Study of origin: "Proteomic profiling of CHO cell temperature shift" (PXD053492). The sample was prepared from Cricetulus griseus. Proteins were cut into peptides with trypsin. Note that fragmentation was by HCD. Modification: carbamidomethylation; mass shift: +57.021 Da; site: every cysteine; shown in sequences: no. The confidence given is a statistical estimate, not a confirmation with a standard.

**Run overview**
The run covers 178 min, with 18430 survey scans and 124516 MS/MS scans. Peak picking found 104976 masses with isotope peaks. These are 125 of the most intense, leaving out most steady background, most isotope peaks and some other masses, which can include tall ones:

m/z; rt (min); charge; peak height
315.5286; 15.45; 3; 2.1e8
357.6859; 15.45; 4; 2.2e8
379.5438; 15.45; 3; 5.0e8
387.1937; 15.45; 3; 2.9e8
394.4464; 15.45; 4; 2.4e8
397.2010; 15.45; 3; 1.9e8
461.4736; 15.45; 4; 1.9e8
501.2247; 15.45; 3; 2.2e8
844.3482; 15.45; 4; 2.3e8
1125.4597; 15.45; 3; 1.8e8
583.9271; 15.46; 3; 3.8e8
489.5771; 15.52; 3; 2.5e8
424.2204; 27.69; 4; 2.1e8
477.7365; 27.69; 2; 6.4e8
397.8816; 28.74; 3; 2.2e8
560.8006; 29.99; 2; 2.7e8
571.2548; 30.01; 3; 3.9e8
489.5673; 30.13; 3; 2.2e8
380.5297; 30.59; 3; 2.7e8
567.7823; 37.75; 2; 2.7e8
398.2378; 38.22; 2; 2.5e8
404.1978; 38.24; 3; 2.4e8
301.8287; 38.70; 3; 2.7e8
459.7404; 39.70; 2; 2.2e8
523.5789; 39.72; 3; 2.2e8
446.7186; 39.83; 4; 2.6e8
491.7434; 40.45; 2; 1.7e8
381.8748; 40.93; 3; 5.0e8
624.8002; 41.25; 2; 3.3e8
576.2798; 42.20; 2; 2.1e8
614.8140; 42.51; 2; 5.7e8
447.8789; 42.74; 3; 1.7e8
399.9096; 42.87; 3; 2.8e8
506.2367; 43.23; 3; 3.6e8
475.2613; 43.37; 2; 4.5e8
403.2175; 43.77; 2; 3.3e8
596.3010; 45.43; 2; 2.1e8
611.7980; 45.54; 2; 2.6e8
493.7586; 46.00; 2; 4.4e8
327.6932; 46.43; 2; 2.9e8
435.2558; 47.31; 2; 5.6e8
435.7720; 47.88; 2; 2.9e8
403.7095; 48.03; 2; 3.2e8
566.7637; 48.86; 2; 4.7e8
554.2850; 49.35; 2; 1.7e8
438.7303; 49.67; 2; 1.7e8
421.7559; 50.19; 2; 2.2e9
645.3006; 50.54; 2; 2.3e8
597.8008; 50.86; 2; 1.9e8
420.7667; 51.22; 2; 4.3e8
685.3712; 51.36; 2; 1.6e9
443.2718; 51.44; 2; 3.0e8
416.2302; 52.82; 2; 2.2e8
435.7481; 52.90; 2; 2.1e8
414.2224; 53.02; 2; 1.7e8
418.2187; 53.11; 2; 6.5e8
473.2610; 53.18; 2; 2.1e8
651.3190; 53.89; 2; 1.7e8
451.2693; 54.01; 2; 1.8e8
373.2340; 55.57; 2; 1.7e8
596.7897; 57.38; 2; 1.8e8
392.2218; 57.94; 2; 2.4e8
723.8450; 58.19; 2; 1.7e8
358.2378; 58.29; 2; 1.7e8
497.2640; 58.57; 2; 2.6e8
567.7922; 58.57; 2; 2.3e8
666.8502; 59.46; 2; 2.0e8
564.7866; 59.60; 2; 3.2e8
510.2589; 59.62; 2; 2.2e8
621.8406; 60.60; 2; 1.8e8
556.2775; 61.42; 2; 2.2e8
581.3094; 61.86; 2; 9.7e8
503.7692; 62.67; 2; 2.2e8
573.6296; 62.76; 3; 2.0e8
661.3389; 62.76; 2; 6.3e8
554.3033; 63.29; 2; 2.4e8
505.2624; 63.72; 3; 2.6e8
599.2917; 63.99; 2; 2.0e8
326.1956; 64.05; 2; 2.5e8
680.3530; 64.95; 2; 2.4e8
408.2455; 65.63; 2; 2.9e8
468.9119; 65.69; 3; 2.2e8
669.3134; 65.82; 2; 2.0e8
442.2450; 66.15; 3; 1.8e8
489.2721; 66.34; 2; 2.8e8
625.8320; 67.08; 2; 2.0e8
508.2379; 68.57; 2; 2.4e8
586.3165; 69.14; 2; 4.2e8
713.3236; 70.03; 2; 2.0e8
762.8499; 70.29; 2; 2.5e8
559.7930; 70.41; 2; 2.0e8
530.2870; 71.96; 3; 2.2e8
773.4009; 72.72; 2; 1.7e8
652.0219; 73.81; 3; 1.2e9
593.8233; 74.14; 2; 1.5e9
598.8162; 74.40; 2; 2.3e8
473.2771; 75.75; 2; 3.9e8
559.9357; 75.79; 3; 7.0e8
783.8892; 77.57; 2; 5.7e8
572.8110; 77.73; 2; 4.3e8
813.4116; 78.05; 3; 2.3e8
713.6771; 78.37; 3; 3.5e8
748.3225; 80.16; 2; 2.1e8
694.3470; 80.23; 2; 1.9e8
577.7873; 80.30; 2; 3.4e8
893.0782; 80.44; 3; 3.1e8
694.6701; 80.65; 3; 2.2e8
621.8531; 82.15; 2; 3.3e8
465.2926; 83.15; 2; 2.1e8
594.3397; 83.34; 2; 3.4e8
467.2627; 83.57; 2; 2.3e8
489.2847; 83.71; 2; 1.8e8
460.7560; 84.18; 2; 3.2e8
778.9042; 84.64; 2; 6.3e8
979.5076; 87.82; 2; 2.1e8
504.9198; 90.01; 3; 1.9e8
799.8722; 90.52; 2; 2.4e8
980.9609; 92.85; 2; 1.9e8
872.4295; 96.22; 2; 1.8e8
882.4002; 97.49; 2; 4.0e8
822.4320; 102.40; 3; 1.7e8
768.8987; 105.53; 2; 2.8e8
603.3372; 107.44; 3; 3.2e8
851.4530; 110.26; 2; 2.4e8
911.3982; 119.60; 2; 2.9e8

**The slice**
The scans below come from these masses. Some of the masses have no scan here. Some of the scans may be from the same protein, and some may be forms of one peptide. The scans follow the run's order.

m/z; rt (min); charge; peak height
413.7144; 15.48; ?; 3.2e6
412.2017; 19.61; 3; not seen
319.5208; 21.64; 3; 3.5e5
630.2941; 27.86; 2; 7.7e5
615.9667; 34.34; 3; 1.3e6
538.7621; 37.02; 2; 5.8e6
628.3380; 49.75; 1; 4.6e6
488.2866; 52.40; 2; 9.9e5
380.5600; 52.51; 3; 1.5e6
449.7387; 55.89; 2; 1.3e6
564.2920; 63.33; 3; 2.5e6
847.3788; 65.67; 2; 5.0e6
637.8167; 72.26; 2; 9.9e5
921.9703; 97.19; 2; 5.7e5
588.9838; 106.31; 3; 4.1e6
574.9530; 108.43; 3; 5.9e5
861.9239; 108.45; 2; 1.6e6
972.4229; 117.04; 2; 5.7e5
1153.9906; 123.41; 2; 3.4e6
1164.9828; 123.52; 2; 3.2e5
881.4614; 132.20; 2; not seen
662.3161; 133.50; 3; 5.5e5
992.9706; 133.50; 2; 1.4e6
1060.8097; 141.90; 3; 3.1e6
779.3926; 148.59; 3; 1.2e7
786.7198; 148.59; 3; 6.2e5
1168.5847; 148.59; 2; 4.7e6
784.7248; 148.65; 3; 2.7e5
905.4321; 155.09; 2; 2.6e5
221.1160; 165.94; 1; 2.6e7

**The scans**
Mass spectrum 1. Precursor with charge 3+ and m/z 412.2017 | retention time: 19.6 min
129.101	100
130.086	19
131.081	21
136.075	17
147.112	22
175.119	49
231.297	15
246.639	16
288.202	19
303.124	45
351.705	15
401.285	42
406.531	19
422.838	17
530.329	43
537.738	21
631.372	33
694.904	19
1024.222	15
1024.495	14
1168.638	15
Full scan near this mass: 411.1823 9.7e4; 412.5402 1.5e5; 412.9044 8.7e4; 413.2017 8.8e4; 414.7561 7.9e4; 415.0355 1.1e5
Matched peaks: none made
Proposed sequence: none found

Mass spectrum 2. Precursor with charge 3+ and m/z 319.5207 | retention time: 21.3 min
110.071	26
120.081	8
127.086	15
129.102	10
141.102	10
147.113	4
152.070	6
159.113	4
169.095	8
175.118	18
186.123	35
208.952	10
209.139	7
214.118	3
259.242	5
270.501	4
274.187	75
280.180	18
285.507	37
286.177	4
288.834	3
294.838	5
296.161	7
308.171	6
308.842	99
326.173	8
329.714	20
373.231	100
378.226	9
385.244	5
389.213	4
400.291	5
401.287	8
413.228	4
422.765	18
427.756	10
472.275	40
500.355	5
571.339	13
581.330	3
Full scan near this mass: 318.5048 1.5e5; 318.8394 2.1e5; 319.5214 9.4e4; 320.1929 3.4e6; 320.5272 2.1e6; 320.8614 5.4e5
Matched peaks: none made
Proposed sequence: unassigned

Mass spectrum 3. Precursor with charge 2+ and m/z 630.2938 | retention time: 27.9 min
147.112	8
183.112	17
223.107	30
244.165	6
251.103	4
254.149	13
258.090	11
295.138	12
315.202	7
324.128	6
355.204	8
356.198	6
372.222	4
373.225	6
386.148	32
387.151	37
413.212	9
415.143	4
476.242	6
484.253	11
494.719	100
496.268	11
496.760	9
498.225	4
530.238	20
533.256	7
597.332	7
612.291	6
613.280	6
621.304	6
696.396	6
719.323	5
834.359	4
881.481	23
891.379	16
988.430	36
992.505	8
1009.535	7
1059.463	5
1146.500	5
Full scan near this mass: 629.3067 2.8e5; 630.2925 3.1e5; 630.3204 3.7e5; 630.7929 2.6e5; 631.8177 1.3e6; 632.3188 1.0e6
Matched peaks:
- y1, 147.112
- y6, 476.242
- y8, 719.323
- y9, 834.359
- y10, 891.379
- y11, 988.430
- y11^2, 494.719
- y12, 1059.463
- y12^2, 530.238
- y13, 1146.500
- b2-18, 183.112
- b3-18, 254.149
- a3, 244.165
Proposed sequence: ISAPGDQDSGGAGK
Match probability: 0.99

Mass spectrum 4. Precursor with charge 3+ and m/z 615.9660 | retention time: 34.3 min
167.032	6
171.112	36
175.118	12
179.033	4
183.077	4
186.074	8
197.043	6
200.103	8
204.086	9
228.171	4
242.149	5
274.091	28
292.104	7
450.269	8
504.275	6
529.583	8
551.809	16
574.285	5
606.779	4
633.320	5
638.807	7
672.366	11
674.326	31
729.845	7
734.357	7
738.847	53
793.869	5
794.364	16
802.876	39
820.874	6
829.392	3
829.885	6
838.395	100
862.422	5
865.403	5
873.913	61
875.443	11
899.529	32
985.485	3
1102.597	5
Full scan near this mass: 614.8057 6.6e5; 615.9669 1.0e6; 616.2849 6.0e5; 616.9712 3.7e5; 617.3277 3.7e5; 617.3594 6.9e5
Matched peaks:
- y1, 175.118
- y4, 504.275
- y5, 633.320
- y8, 862.422
- y10^2, 574.285
- y11^2, 638.807
- y12^2, 674.326
- y13^2, 738.847
- y14^2, 802.876
- y15^2, 838.395
- y16^2, 873.913
- b2, 171.112
- b3, 242.149
- y13-18^2, 729.845
- y14-18^2, 793.869
- y14-17^2, 794.364
- y15-18^2, 829.392
- y15-17^2, 829.885
- y16-17^2, 865.403
- internal-AQ, 200.103
Proposed sequence: VAAQEAEREGATEETVR
Match probability: 0.99

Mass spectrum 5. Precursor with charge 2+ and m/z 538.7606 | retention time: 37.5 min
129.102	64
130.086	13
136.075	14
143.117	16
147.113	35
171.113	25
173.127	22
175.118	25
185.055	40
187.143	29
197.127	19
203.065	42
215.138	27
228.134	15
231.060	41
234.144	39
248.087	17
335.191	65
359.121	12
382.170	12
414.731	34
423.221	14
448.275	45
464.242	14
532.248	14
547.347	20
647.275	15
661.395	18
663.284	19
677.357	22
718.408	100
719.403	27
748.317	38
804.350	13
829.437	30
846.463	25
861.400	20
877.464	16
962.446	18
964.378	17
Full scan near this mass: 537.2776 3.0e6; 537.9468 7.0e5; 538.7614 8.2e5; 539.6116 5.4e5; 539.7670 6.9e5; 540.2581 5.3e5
Matched peaks:
- y1, 147.113
- y2, 234.144
- y3, 335.191
- y4, 448.275
- y5, 547.347
- y6, 661.395
- y7, 718.408
- y8, 846.463
- b2, 231.060
- b3, 359.121
- y1-18, 129.102
- y1-17, 130.086
- y8-17, 829.437
- y8-18^2, 414.731
- a2, 203.065
- internal-LT-28, 187.143
- internal-LT-18, 197.127
- internal-LT, 215.138
Proposed sequence: DDQGNVLTSK
Match probability: 0.99

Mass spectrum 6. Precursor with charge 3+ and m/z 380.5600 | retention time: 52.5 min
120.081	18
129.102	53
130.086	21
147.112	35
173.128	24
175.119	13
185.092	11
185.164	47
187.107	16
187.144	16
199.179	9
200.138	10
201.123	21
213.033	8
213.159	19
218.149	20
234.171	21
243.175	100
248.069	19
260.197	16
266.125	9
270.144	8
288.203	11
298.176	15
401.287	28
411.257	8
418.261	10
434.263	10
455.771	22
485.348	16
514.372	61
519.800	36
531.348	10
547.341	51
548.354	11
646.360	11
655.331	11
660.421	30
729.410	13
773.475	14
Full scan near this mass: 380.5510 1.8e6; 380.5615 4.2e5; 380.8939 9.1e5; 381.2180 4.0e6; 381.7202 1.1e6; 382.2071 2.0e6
Matched peaks:
- y1, 147.112
- y2, 260.197
- y4, 485.348
- y4^2, 243.175
- y6, 729.410
- b2, 185.092
- b3, 298.176
- b4, 411.257
- b6, 655.331
- y1-18, 129.102
- y1-17, 130.086
Proposed sequence: PSLLEDPKIK
Match probability: 0.99

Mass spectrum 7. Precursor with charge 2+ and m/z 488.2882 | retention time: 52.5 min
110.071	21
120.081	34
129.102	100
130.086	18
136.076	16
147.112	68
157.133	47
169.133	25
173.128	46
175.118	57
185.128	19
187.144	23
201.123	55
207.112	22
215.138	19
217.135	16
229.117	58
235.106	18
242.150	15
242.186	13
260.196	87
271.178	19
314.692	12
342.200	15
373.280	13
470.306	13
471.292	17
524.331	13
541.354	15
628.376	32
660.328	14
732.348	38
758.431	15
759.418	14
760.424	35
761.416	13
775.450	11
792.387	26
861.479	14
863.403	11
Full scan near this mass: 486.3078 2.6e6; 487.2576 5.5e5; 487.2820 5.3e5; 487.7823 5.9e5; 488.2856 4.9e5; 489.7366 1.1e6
Matched peaks: none made
Proposed sequence: no peptide assigned

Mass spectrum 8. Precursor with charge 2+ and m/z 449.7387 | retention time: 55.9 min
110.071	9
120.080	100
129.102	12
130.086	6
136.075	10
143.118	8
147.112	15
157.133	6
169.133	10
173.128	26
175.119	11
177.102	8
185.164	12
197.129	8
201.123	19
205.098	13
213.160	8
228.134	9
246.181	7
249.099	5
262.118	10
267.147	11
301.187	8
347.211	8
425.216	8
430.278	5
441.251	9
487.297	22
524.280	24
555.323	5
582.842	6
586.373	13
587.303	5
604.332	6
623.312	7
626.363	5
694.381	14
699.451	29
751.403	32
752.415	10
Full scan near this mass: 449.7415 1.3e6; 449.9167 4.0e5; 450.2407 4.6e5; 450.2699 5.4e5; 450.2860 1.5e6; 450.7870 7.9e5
Matched peaks:
- y1, 175.119
- y3, 425.216
- y4, 524.280
- y6, 694.381
- y7, 751.403
- b2, 205.098
- b3, 262.118
- a2, 177.102
- internal-IV-28, 185.164
- internal-IV, 213.160
- internal-GGI, 228.134
- immonium F, 120.080
- immonium Y, 136.075
Proposed sequence: FGGIVYSR
Match probability: 0.99

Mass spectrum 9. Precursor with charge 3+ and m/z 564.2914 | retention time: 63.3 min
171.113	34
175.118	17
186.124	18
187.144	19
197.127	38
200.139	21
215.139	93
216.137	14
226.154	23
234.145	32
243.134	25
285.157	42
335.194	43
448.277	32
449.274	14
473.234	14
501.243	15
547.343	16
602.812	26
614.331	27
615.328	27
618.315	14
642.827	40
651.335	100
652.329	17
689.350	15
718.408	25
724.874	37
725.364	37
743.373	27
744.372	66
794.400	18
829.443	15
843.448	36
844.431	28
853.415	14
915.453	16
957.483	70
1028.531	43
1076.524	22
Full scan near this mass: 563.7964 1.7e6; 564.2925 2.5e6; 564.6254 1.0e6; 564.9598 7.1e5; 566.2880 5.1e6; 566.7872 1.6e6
Compared with scan 5, the neutral mass is about 614.35 Da heavier. Recurring here: that scan's y2, y3, y4, y5 and y7.
Matched peaks:
- y2, 234.145
- y3, 335.194
- y4, 448.277
- y5, 547.343
- y7, 718.408
- y10, 1076.524
- y11^2, 602.812
- y12^2, 651.335
- y13^2, 724.874
- b2, 243.134
- y2-18, 216.137
- y8-17, 829.443
- y12-17^2, 642.827
- a2, 215.139
- internal-PK, 226.154
Proposed sequence: ELFPKDDQGNVLTSK
Match probability: 0.99
Probable co-eluting peptide: VANVELYYR [z=2] - b2 171.113, y1 175.118, b3 285.157, y3 501.243, y4 614.331, y5 743.373

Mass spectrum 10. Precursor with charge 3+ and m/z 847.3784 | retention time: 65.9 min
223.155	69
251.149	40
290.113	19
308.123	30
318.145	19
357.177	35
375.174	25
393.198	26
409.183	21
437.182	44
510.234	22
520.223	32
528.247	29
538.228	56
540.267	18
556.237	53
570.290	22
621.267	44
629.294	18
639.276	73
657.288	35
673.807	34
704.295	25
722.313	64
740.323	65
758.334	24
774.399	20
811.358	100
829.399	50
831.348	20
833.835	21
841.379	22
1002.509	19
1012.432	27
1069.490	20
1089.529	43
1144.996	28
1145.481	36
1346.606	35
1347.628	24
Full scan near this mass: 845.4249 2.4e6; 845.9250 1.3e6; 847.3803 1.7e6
Matched peaks:
- y7, 774.399
- y9, 1002.509
- y10^2, 570.290
- y19^2, 1144.996
- b2, 251.149
- b7, 831.348
- b13^2, 833.835
- a2, 223.155
- precursor-17^3, 841.379
Proposed sequence: HIDCAYAYYNEHEVGEAIQEK picked at isotope +1
Match probability: 0.85

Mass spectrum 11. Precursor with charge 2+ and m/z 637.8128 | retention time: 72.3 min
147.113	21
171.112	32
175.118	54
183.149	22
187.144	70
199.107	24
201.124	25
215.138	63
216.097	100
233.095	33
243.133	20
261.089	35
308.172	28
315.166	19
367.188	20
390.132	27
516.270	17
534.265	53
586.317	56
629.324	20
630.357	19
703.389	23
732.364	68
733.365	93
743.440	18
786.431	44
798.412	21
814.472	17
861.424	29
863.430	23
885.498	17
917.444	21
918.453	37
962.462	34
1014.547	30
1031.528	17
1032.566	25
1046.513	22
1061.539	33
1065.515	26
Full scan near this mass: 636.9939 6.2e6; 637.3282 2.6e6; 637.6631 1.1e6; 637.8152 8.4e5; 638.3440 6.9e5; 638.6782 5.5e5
Matched peaks:
- y1, 147.113
- y5, 586.317
- y7, 786.431
- y8, 885.498
- y9, 1014.547
- b2, 261.089
- b3, 390.132
- a2, 233.095
Proposed sequence: MEEVSLPDNIK
Match probability: 0.99
Probable co-eluting peptide: TNVLGHLQQGGAPTPFDR [z=3] - y1 175.118, b2 216.097, b3 315.166, y4 534.265, y6 732.364, y9 917.444

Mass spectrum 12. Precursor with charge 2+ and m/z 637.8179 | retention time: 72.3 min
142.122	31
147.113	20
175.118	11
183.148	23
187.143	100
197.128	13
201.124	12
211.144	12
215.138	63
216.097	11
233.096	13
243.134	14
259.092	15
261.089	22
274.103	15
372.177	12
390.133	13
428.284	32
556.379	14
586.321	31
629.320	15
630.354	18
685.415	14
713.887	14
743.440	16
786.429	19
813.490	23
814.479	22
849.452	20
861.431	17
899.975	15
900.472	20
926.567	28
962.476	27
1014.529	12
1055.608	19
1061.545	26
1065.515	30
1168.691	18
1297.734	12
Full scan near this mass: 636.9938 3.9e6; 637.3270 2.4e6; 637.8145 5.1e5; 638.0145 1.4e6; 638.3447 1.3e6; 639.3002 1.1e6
Same precursor as scan 11 and at about the same time. Shared peaks include that scan's b2, b3, y1, y5, y7 and y9.
Matched peaks:
- y1, 147.113
- y5, 586.321
- y7, 786.429
- y9, 1014.529
- b2, 261.089
- b3, 390.133
- a2, 233.096
Proposed sequence: MEEVSLPDNIK
Match probability: 0.99
Probable co-eluting peptide: LTGDVEELEIQEKPALK [z=3] - b2 215.138, y4 428.284, y5 556.379, y8 926.567, y9 1055.608, y10 1168.691, y11 1297.734

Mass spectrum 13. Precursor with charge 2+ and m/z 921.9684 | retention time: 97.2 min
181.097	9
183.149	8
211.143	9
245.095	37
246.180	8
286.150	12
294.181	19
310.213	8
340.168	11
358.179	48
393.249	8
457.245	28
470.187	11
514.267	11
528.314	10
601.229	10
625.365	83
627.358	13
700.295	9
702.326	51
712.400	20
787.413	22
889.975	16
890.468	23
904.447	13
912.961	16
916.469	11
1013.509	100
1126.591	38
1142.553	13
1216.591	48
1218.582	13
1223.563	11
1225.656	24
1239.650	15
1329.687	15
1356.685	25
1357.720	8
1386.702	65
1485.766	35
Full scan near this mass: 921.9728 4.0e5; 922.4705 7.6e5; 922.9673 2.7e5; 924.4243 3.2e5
Matched peaks:
- y2, 246.180
- y5, 528.314
- y6, 625.365
- y7, 712.400
- y11, 1216.591
- y12, 1329.687
- y13, 1386.702
- y14, 1485.766
- b2, 245.095
- b3, 358.179
- b4, 457.245
- b5, 514.267
- b6, 627.358
- b11, 1218.582
- y10-17, 1142.553
- b2-64, 181.097
- b3-64, 294.181
- b3-18, 340.168
- b4-64, 393.249
- precursor-64^2, 889.975
- precursor-18^2, 912.961
- internal-PI-28, 183.149
- internal-PI, 211.143
- internal-PIV, 310.213
- precursor-64^2 13C, 890.468
Proposed sequence: M(ox)PIVGLGTW(diox)QSPPGQVK
Match probability: 0.85

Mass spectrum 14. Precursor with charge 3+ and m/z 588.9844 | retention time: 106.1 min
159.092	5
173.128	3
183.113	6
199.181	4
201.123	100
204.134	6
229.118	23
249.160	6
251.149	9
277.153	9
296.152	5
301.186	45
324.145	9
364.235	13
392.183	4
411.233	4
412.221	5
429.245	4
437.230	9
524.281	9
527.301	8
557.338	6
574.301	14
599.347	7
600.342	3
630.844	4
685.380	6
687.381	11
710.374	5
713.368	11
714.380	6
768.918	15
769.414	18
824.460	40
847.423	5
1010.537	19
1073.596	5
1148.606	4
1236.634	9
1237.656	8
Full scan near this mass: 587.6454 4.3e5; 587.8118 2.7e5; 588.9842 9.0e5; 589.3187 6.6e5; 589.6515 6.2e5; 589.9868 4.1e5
Matched peaks:
- y2, 204.134
- y3, 301.186
- y4, 429.245
- y6, 599.347
- y8, 824.460
- y9, 1010.537
- y10^2, 574.301
- y11^2, 630.844
- y12^2, 687.381
- y13^2, 768.918
- b2, 229.118
- b3, 392.183
- y4-18, 411.233
- y4-17, 412.221
- y7-17, 710.374
- b5-18, 600.342
- a2, 201.123
- internal-LY-28, 249.160
- internal-IH, 251.149
- internal-LY, 277.153
- internal-HW-28, 296.152
- internal-HW, 324.145
- internal-LIH, 364.235
- internal-IHW, 437.230
- internal-PQGLQ, 524.281
- immonium W, 159.092
- y13^2 13C, 769.414
Proposed sequence: DLYLIHWPQGLQPGK
Match probability: 0.99

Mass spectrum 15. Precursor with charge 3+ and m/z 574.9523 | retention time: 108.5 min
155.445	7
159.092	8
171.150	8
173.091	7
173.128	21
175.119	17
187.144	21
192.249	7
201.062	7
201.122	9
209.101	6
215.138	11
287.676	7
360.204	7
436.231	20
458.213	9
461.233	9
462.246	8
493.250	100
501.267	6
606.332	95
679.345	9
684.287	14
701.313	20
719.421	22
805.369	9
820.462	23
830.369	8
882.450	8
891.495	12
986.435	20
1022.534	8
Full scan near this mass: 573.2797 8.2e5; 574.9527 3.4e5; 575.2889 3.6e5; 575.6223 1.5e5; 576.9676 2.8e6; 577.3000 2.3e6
Matched peaks:
- y1, 175.119
- y3, 436.231
- y4, 493.250
- y5, 606.332
- y6, 719.421
- y7, 820.462
- y8, 891.495
- y9, 1022.534
- b6, 701.313
- b6-17, 684.287
- b9-18, 986.435
- internal-AT, 173.091
- internal-LS-28, 173.128
- internal-TI-28, 187.144
- internal-LS, 201.122
- internal-TI, 215.138
Proposed sequence: QLSDQEMATILGFNR
Match probability: 0.99

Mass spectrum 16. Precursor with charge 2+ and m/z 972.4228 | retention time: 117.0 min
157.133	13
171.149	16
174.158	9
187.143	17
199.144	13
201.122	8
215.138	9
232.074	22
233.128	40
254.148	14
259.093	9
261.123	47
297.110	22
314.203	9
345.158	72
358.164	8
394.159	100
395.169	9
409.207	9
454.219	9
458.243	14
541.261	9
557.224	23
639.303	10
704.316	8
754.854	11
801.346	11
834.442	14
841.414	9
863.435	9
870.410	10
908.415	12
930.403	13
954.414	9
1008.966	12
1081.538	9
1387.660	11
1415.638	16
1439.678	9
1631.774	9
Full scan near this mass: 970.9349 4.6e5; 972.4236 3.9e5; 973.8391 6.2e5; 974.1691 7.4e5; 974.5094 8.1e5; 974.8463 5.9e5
Matched peaks:
- y2, 297.110
- y3, 394.159
- y4, 557.224
- b2, 232.074
- b3, 345.158
- b4, 458.243
- internal-PETVN, 541.261
Proposed sequence: ACLLPETVNMEEYPYD
Match probability: 0.90

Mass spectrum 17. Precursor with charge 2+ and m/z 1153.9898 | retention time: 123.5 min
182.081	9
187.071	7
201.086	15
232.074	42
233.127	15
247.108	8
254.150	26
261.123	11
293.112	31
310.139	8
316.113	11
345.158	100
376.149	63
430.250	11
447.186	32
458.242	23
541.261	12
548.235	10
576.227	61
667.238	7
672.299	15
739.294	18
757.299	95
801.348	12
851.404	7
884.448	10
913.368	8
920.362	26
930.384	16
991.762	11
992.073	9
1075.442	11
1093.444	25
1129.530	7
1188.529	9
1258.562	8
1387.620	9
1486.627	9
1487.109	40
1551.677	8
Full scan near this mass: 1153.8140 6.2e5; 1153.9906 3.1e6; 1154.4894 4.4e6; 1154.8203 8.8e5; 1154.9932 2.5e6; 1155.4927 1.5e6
Compared with scan 16, this peptide measures about 363.13 Da heavier. Recurring here: scan 16's b2, b3 and b4. Shifted by that mass: that scan's y3 to 757.299 (y6 here), y4 to 920.362 (y7 here).
Matched peaks:
- y1, 182.081
- y6, 757.299
- y7, 920.362
- b2, 232.074
- b3, 345.158
- b4, 458.242
- b8, 884.448
- b10, 1129.530
- b11, 1258.562
- b12, 1387.620
- y2-18, 293.112
- y6-18, 739.294
- a4, 430.250
- internal-DA, 187.071
- internal-AE, 201.086
- internal-YP-28, 233.127
- internal-YP, 261.123
- internal-DAE, 316.113
- internal-PYD, 376.149
- internal-PYDA, 447.186
- internal-PETVN, 541.261
- internal-PYDAE, 576.227
- internal-PETVNM, 672.299
Proposed sequence: ACLLPETVNMEEYPYDAEY
Match probability: 0.99

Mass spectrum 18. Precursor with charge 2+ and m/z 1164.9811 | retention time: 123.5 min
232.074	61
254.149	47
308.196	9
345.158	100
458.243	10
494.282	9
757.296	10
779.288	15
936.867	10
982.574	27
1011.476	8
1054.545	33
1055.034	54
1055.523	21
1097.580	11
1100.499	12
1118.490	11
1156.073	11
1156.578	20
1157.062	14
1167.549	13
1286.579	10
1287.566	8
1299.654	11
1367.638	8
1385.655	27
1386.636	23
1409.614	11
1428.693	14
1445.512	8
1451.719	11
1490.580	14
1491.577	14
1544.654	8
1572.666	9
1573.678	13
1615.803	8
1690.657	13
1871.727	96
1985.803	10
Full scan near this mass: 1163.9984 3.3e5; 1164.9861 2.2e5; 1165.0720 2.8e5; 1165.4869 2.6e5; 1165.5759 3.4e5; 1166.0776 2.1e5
Matched peaks:
- y6, 757.296
- y11, 1445.512
- y15, 1871.727
- b2, 232.074
- b3, 345.158
- b4, 458.243
- b12, 1409.614
- b13, 1572.666
- b13 13C, 1573.678
Proposed sequence: ACLLPETVNMEEYPYDAEY plus a sodium ion in place of a proton (+21.982 Da), site not determined
Match probability: 0.40

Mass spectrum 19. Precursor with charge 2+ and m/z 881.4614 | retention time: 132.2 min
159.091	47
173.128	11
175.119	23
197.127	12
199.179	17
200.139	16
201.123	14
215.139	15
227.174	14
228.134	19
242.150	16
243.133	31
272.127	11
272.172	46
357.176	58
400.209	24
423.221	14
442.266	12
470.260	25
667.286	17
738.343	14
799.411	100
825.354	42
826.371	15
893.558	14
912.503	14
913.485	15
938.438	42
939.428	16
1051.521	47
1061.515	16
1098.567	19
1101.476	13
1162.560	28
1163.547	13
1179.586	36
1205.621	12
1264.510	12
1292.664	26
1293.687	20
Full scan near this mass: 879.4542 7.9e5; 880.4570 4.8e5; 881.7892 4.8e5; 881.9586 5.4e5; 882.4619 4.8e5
Matched peaks:
- y3, 423.221
- y5, 667.286
- y6, 738.343
- y7, 825.354
- y8, 938.438
- y9, 1051.521
- y10, 1179.586
- y11, 1292.664
- b2, 243.133
- b3, 357.176
- b4, 470.260
- y10-17, 1162.560
- a2, 215.139
- a4, 442.266
- internal-LS-28, 173.128
- internal-LL-28, 199.179
- internal-NL-28, 200.139
- internal-LS, 201.123
- internal-LL, 227.174
- internal-NL, 228.134
- internal-LQ, 242.150
Proposed sequence: LENLLQLLSAEDFEK
Match probability: 0.99

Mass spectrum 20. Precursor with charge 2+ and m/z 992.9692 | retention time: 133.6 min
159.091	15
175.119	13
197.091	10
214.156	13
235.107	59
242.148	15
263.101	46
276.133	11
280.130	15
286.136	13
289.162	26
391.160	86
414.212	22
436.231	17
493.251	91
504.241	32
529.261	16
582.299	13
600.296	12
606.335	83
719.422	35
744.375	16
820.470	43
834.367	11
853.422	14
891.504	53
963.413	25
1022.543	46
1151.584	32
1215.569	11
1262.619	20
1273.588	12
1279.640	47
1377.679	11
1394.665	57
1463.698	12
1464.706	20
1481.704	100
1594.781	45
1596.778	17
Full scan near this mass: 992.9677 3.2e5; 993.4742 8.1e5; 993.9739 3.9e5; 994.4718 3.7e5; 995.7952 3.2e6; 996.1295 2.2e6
Relative to scan 15, the neutral mass is about 262.09 Da heavier. Shared peaks include that scan's y1, y3, y4, y5, y6, y7, y8 and y9. Shifted by that mass: scan 15's b6 to 963.413 (b8 here).
Matched peaks:
- y1, 175.119
- y2, 289.162
- y3, 436.231
- y4, 493.251
- y5, 606.335
- y6, 719.422
- y7, 820.470
- y8, 891.504
- y9, 1022.543
- y10, 1151.584
- y11, 1279.640
- y12, 1394.665
- y13, 1481.704
- y14, 1594.781
- b2, 263.101
- b3, 391.160
- b4, 504.241
- b7, 834.367
- b8, 963.413
- y11-17, 1262.619
- y13-18, 1463.698
- y15-17^2, 853.422
- a2, 235.107
- internal-QL-28, 214.156
- internal-QL, 242.148
- internal-FQ, 276.133
- y13-18 13C, 1464.706
Proposed sequence: DFQLSDQEMATILGFNR
Match probability: 0.99

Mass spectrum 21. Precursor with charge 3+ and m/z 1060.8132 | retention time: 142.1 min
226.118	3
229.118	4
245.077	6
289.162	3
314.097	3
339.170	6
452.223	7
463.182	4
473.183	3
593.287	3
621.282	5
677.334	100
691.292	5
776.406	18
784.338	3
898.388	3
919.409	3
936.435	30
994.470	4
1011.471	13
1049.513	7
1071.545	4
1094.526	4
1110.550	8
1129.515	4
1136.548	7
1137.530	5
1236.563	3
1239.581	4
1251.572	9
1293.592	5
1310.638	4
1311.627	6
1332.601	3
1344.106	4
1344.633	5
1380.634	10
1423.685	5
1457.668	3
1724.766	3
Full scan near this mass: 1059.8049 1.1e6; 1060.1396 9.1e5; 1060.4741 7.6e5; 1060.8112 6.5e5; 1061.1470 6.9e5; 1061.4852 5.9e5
Matched peaks:
- y2, 289.162
- y3, 452.223
- y5, 677.334
- y5^2, 339.170
- y6, 776.406
- y7, 936.435
- y8, 1049.513
- y9, 1136.548
- y10, 1251.572
- y11, 1380.634
- b6, 621.282
- b7, 784.338
- b8, 898.388
- b9, 1011.471
- b10, 1110.550
- b11, 1239.581
- b12, 1310.638
- b13, 1457.668
- y7-17, 919.409
- b12-17, 1293.592
- a6, 593.287
- internal-PQ, 226.118
- internal-VE, 229.118
- internal-DE, 245.077
- internal-EAFD, 463.182
- internal-DEVE, 473.183
Proposed sequence: FGSSEIYNIVEAFDEVEDSLCVPQYNR
Match probability: 0.99

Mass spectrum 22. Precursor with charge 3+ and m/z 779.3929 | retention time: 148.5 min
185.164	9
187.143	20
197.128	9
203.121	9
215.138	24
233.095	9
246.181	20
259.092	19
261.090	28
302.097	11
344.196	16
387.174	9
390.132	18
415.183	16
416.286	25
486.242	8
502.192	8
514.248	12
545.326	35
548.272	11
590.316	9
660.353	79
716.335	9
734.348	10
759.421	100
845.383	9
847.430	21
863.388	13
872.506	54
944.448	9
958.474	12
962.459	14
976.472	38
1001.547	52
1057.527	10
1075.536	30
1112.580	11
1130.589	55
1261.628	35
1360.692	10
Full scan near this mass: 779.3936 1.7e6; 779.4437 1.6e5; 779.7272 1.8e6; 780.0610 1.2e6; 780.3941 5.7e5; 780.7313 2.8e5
Matched peaks:
- y2, 246.181
- y4, 416.286
- y5, 545.326
- y6, 660.353
- y7, 759.421
- y8, 872.506
- y9, 1001.547
- y10, 1130.589
- y11, 1261.628
- y12, 1360.692
- b2, 215.138
- b5, 590.316
- b7, 847.430
- b8, 976.472
- b9, 1075.536
- y10-18, 1112.580
- b2-18, 197.128
- b3-18, 344.196
- b9-18, 1057.527
- a2, 187.143
- internal-ME-28, 233.095
- internal-EE, 259.092
- internal-ME, 261.090
- internal-DEG, 302.097
- internal-MEE, 390.132
- internal-DEGL, 415.183
- internal-DAWE, 502.192
Proposed sequence: ITFLDAWEVMEELVDEGLVK
Match probability: 0.99

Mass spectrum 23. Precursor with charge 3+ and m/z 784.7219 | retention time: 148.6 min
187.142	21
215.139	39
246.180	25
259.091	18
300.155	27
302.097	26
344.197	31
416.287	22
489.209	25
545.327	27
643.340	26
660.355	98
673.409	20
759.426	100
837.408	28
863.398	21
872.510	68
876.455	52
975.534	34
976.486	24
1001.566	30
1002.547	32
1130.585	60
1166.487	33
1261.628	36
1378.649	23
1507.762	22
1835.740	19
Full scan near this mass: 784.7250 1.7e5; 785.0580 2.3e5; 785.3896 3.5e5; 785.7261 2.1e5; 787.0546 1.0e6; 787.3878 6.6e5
Compared with scan 22, the neutral mass is about 15.99 Da heavier. Recurring here: that scan's y2, y4, y5, y6, y7, y8, y9 and y10.
Matched peaks:
- y2, 246.180
- y4, 416.287
- y5, 545.327
- y6, 660.355
- y7, 759.426
- y8, 872.510
- y9, 1001.566
- y10, 1130.585
- b2, 215.139
- b8, 976.486
- y14-18^2, 837.408
- b3-18, 344.197
- b6-18, 643.340
- a2, 187.142
- internal-EE, 259.091
- internal-LDA, 300.155
- internal-DEG, 302.097
Proposed sequence: ITFLDAWEVM(ox)EELVDEGLVK
Match probability: 0.95

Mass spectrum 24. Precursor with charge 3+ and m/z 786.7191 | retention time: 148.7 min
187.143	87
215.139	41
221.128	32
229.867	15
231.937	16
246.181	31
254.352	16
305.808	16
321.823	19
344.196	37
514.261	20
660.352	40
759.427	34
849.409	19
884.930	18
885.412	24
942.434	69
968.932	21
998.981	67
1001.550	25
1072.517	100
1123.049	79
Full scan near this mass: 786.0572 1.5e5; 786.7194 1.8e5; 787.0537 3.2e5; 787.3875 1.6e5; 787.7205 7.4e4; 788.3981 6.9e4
Against scan 22, this peptide measures about 21.98 Da heavier. Recurring here: scan 22's b2, y2, y6, y7 and y9.
Matched peaks:
- y2, 246.181
- y6, 660.352
- y7, 759.427
- y9, 1001.550
- y14^2, 849.409
- y15^2, 884.930
- y16^2, 942.434
- y17^2, 998.981
- y18^2, 1072.517
- y19^2, 1123.049
- b2, 215.139
- b3-18, 344.196
- a2, 187.143
Proposed sequence: ITFLDAWEVMEELVDEGLVK with a sodium ion in place of a proton (+21.982 Da); the site is not settled
Match probability: 0.90

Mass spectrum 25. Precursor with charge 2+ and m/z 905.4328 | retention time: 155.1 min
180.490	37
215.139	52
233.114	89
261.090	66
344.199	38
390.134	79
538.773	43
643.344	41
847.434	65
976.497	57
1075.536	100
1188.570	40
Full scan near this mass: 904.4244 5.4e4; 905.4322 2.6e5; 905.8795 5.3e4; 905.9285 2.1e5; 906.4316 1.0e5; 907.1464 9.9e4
Compared with scan 22, the neutral mass is about 526.31 Da lighter. The peaks in common include scan 22's b2, b7 and b9. Moved by the same mass: scan 22's y7 to 233.114 (y2 here).
Matched peaks:
- y2, 233.114
- b2, 215.139
- b7, 847.434
- b8, 976.497
- b9, 1075.536
- b3-18, 344.199
- b6-18, 643.344
- b10-18, 1188.570
- internal-ME, 261.090
- internal-MEE, 390.134
Proposed sequence: ITFLDAWEVMEELVD
Match probability: 0.90

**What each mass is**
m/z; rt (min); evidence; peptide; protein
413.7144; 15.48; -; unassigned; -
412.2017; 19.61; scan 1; unassigned; -
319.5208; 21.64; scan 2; unassigned; -
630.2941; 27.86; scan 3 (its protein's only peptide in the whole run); ISAPGDQDSGGAGK; Tmppe (rests on one peptide)
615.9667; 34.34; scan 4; VAAQEAEREGATEETVR; Mri1
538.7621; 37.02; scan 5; DDQGNVLTSK; AKR1B8
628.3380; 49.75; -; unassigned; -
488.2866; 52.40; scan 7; unassigned; -
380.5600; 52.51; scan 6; PSLLEDPKIK; AKR1B8
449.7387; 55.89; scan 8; FGGIVYSR; Aacs
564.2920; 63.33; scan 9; ELFPKDDQGNVLTSK; AKR1B8
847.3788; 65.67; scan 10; HIDCAYAYYNEHEVGEAIQEK picked at isotope +1; AKR1B8
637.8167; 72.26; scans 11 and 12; MEEVSLPDNIK; Ptgr2
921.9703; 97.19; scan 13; M(ox)PIVGLGTW(diox)QSPPGQVK; AKR1B8
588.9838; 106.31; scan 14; DLYLIHWPQGLQPGK; AKR1B8
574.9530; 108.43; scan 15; QLSDQEMATILGFNR; AKR1B8
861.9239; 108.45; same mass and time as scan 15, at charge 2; QLSDQEMATILGFNR; AKR1B8
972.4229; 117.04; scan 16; ACLLPETVNMEEYPYD; AKR1B8
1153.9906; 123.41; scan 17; ACLLPETVNMEEYPYDAEY; AKR1B8
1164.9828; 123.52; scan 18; ACLLPETVNMEEYPYDAEY + a sodium ion in place of a proton (+21.982 Da) (site open) (only a guess); AKR1B8, if the peptide is right
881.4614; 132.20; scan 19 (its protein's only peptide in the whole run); LENLLQLLSAEDFEK; Dock8 (rests on one peptide)
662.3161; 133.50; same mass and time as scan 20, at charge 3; DFQLSDQEMATILGFNR; AKR1B8
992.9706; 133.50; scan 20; DFQLSDQEMATILGFNR; AKR1B8
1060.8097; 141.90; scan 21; FGSSEIYNIVEAFDEVEDSLCVPQYNR; Aacs
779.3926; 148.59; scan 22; ITFLDAWEVMEELVDEGLVK; AKR1B8
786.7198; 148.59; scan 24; ITFLDAWEVMEELVDEGLVK, carrying a sodium ion in place of a proton (+21.982 Da) at an undetermined site; AKR1B8
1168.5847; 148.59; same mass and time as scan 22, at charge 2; ITFLDAWEVMEELVDEGLVK; AKR1B8
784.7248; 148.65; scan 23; ITFLDAWEVM(ox)EELVDEGLVK; AKR1B8
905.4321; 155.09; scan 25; ITFLDAWEVMEELVD; AKR1B8
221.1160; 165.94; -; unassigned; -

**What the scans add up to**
- Scans 5, 6, 9, 10, 13, 14, 15, 16, 17, 20, 22, 23, 24 and 25: 12 peptides of Aldose reductase-related protein 2 (AKR1B8, O08782). These scans cover residues 13-29, 42-62, 106-155, 226-235, 278-294 and 298-316 of its 316 residues. Scan 18 may belong here too.
- Scans 8 and 21: 2 peptides of Acetoacetyl-CoA synthetase (Aacs, A0A8C2MQ59). These scans cover residues 68-75 and 551-577 of its 672 residues.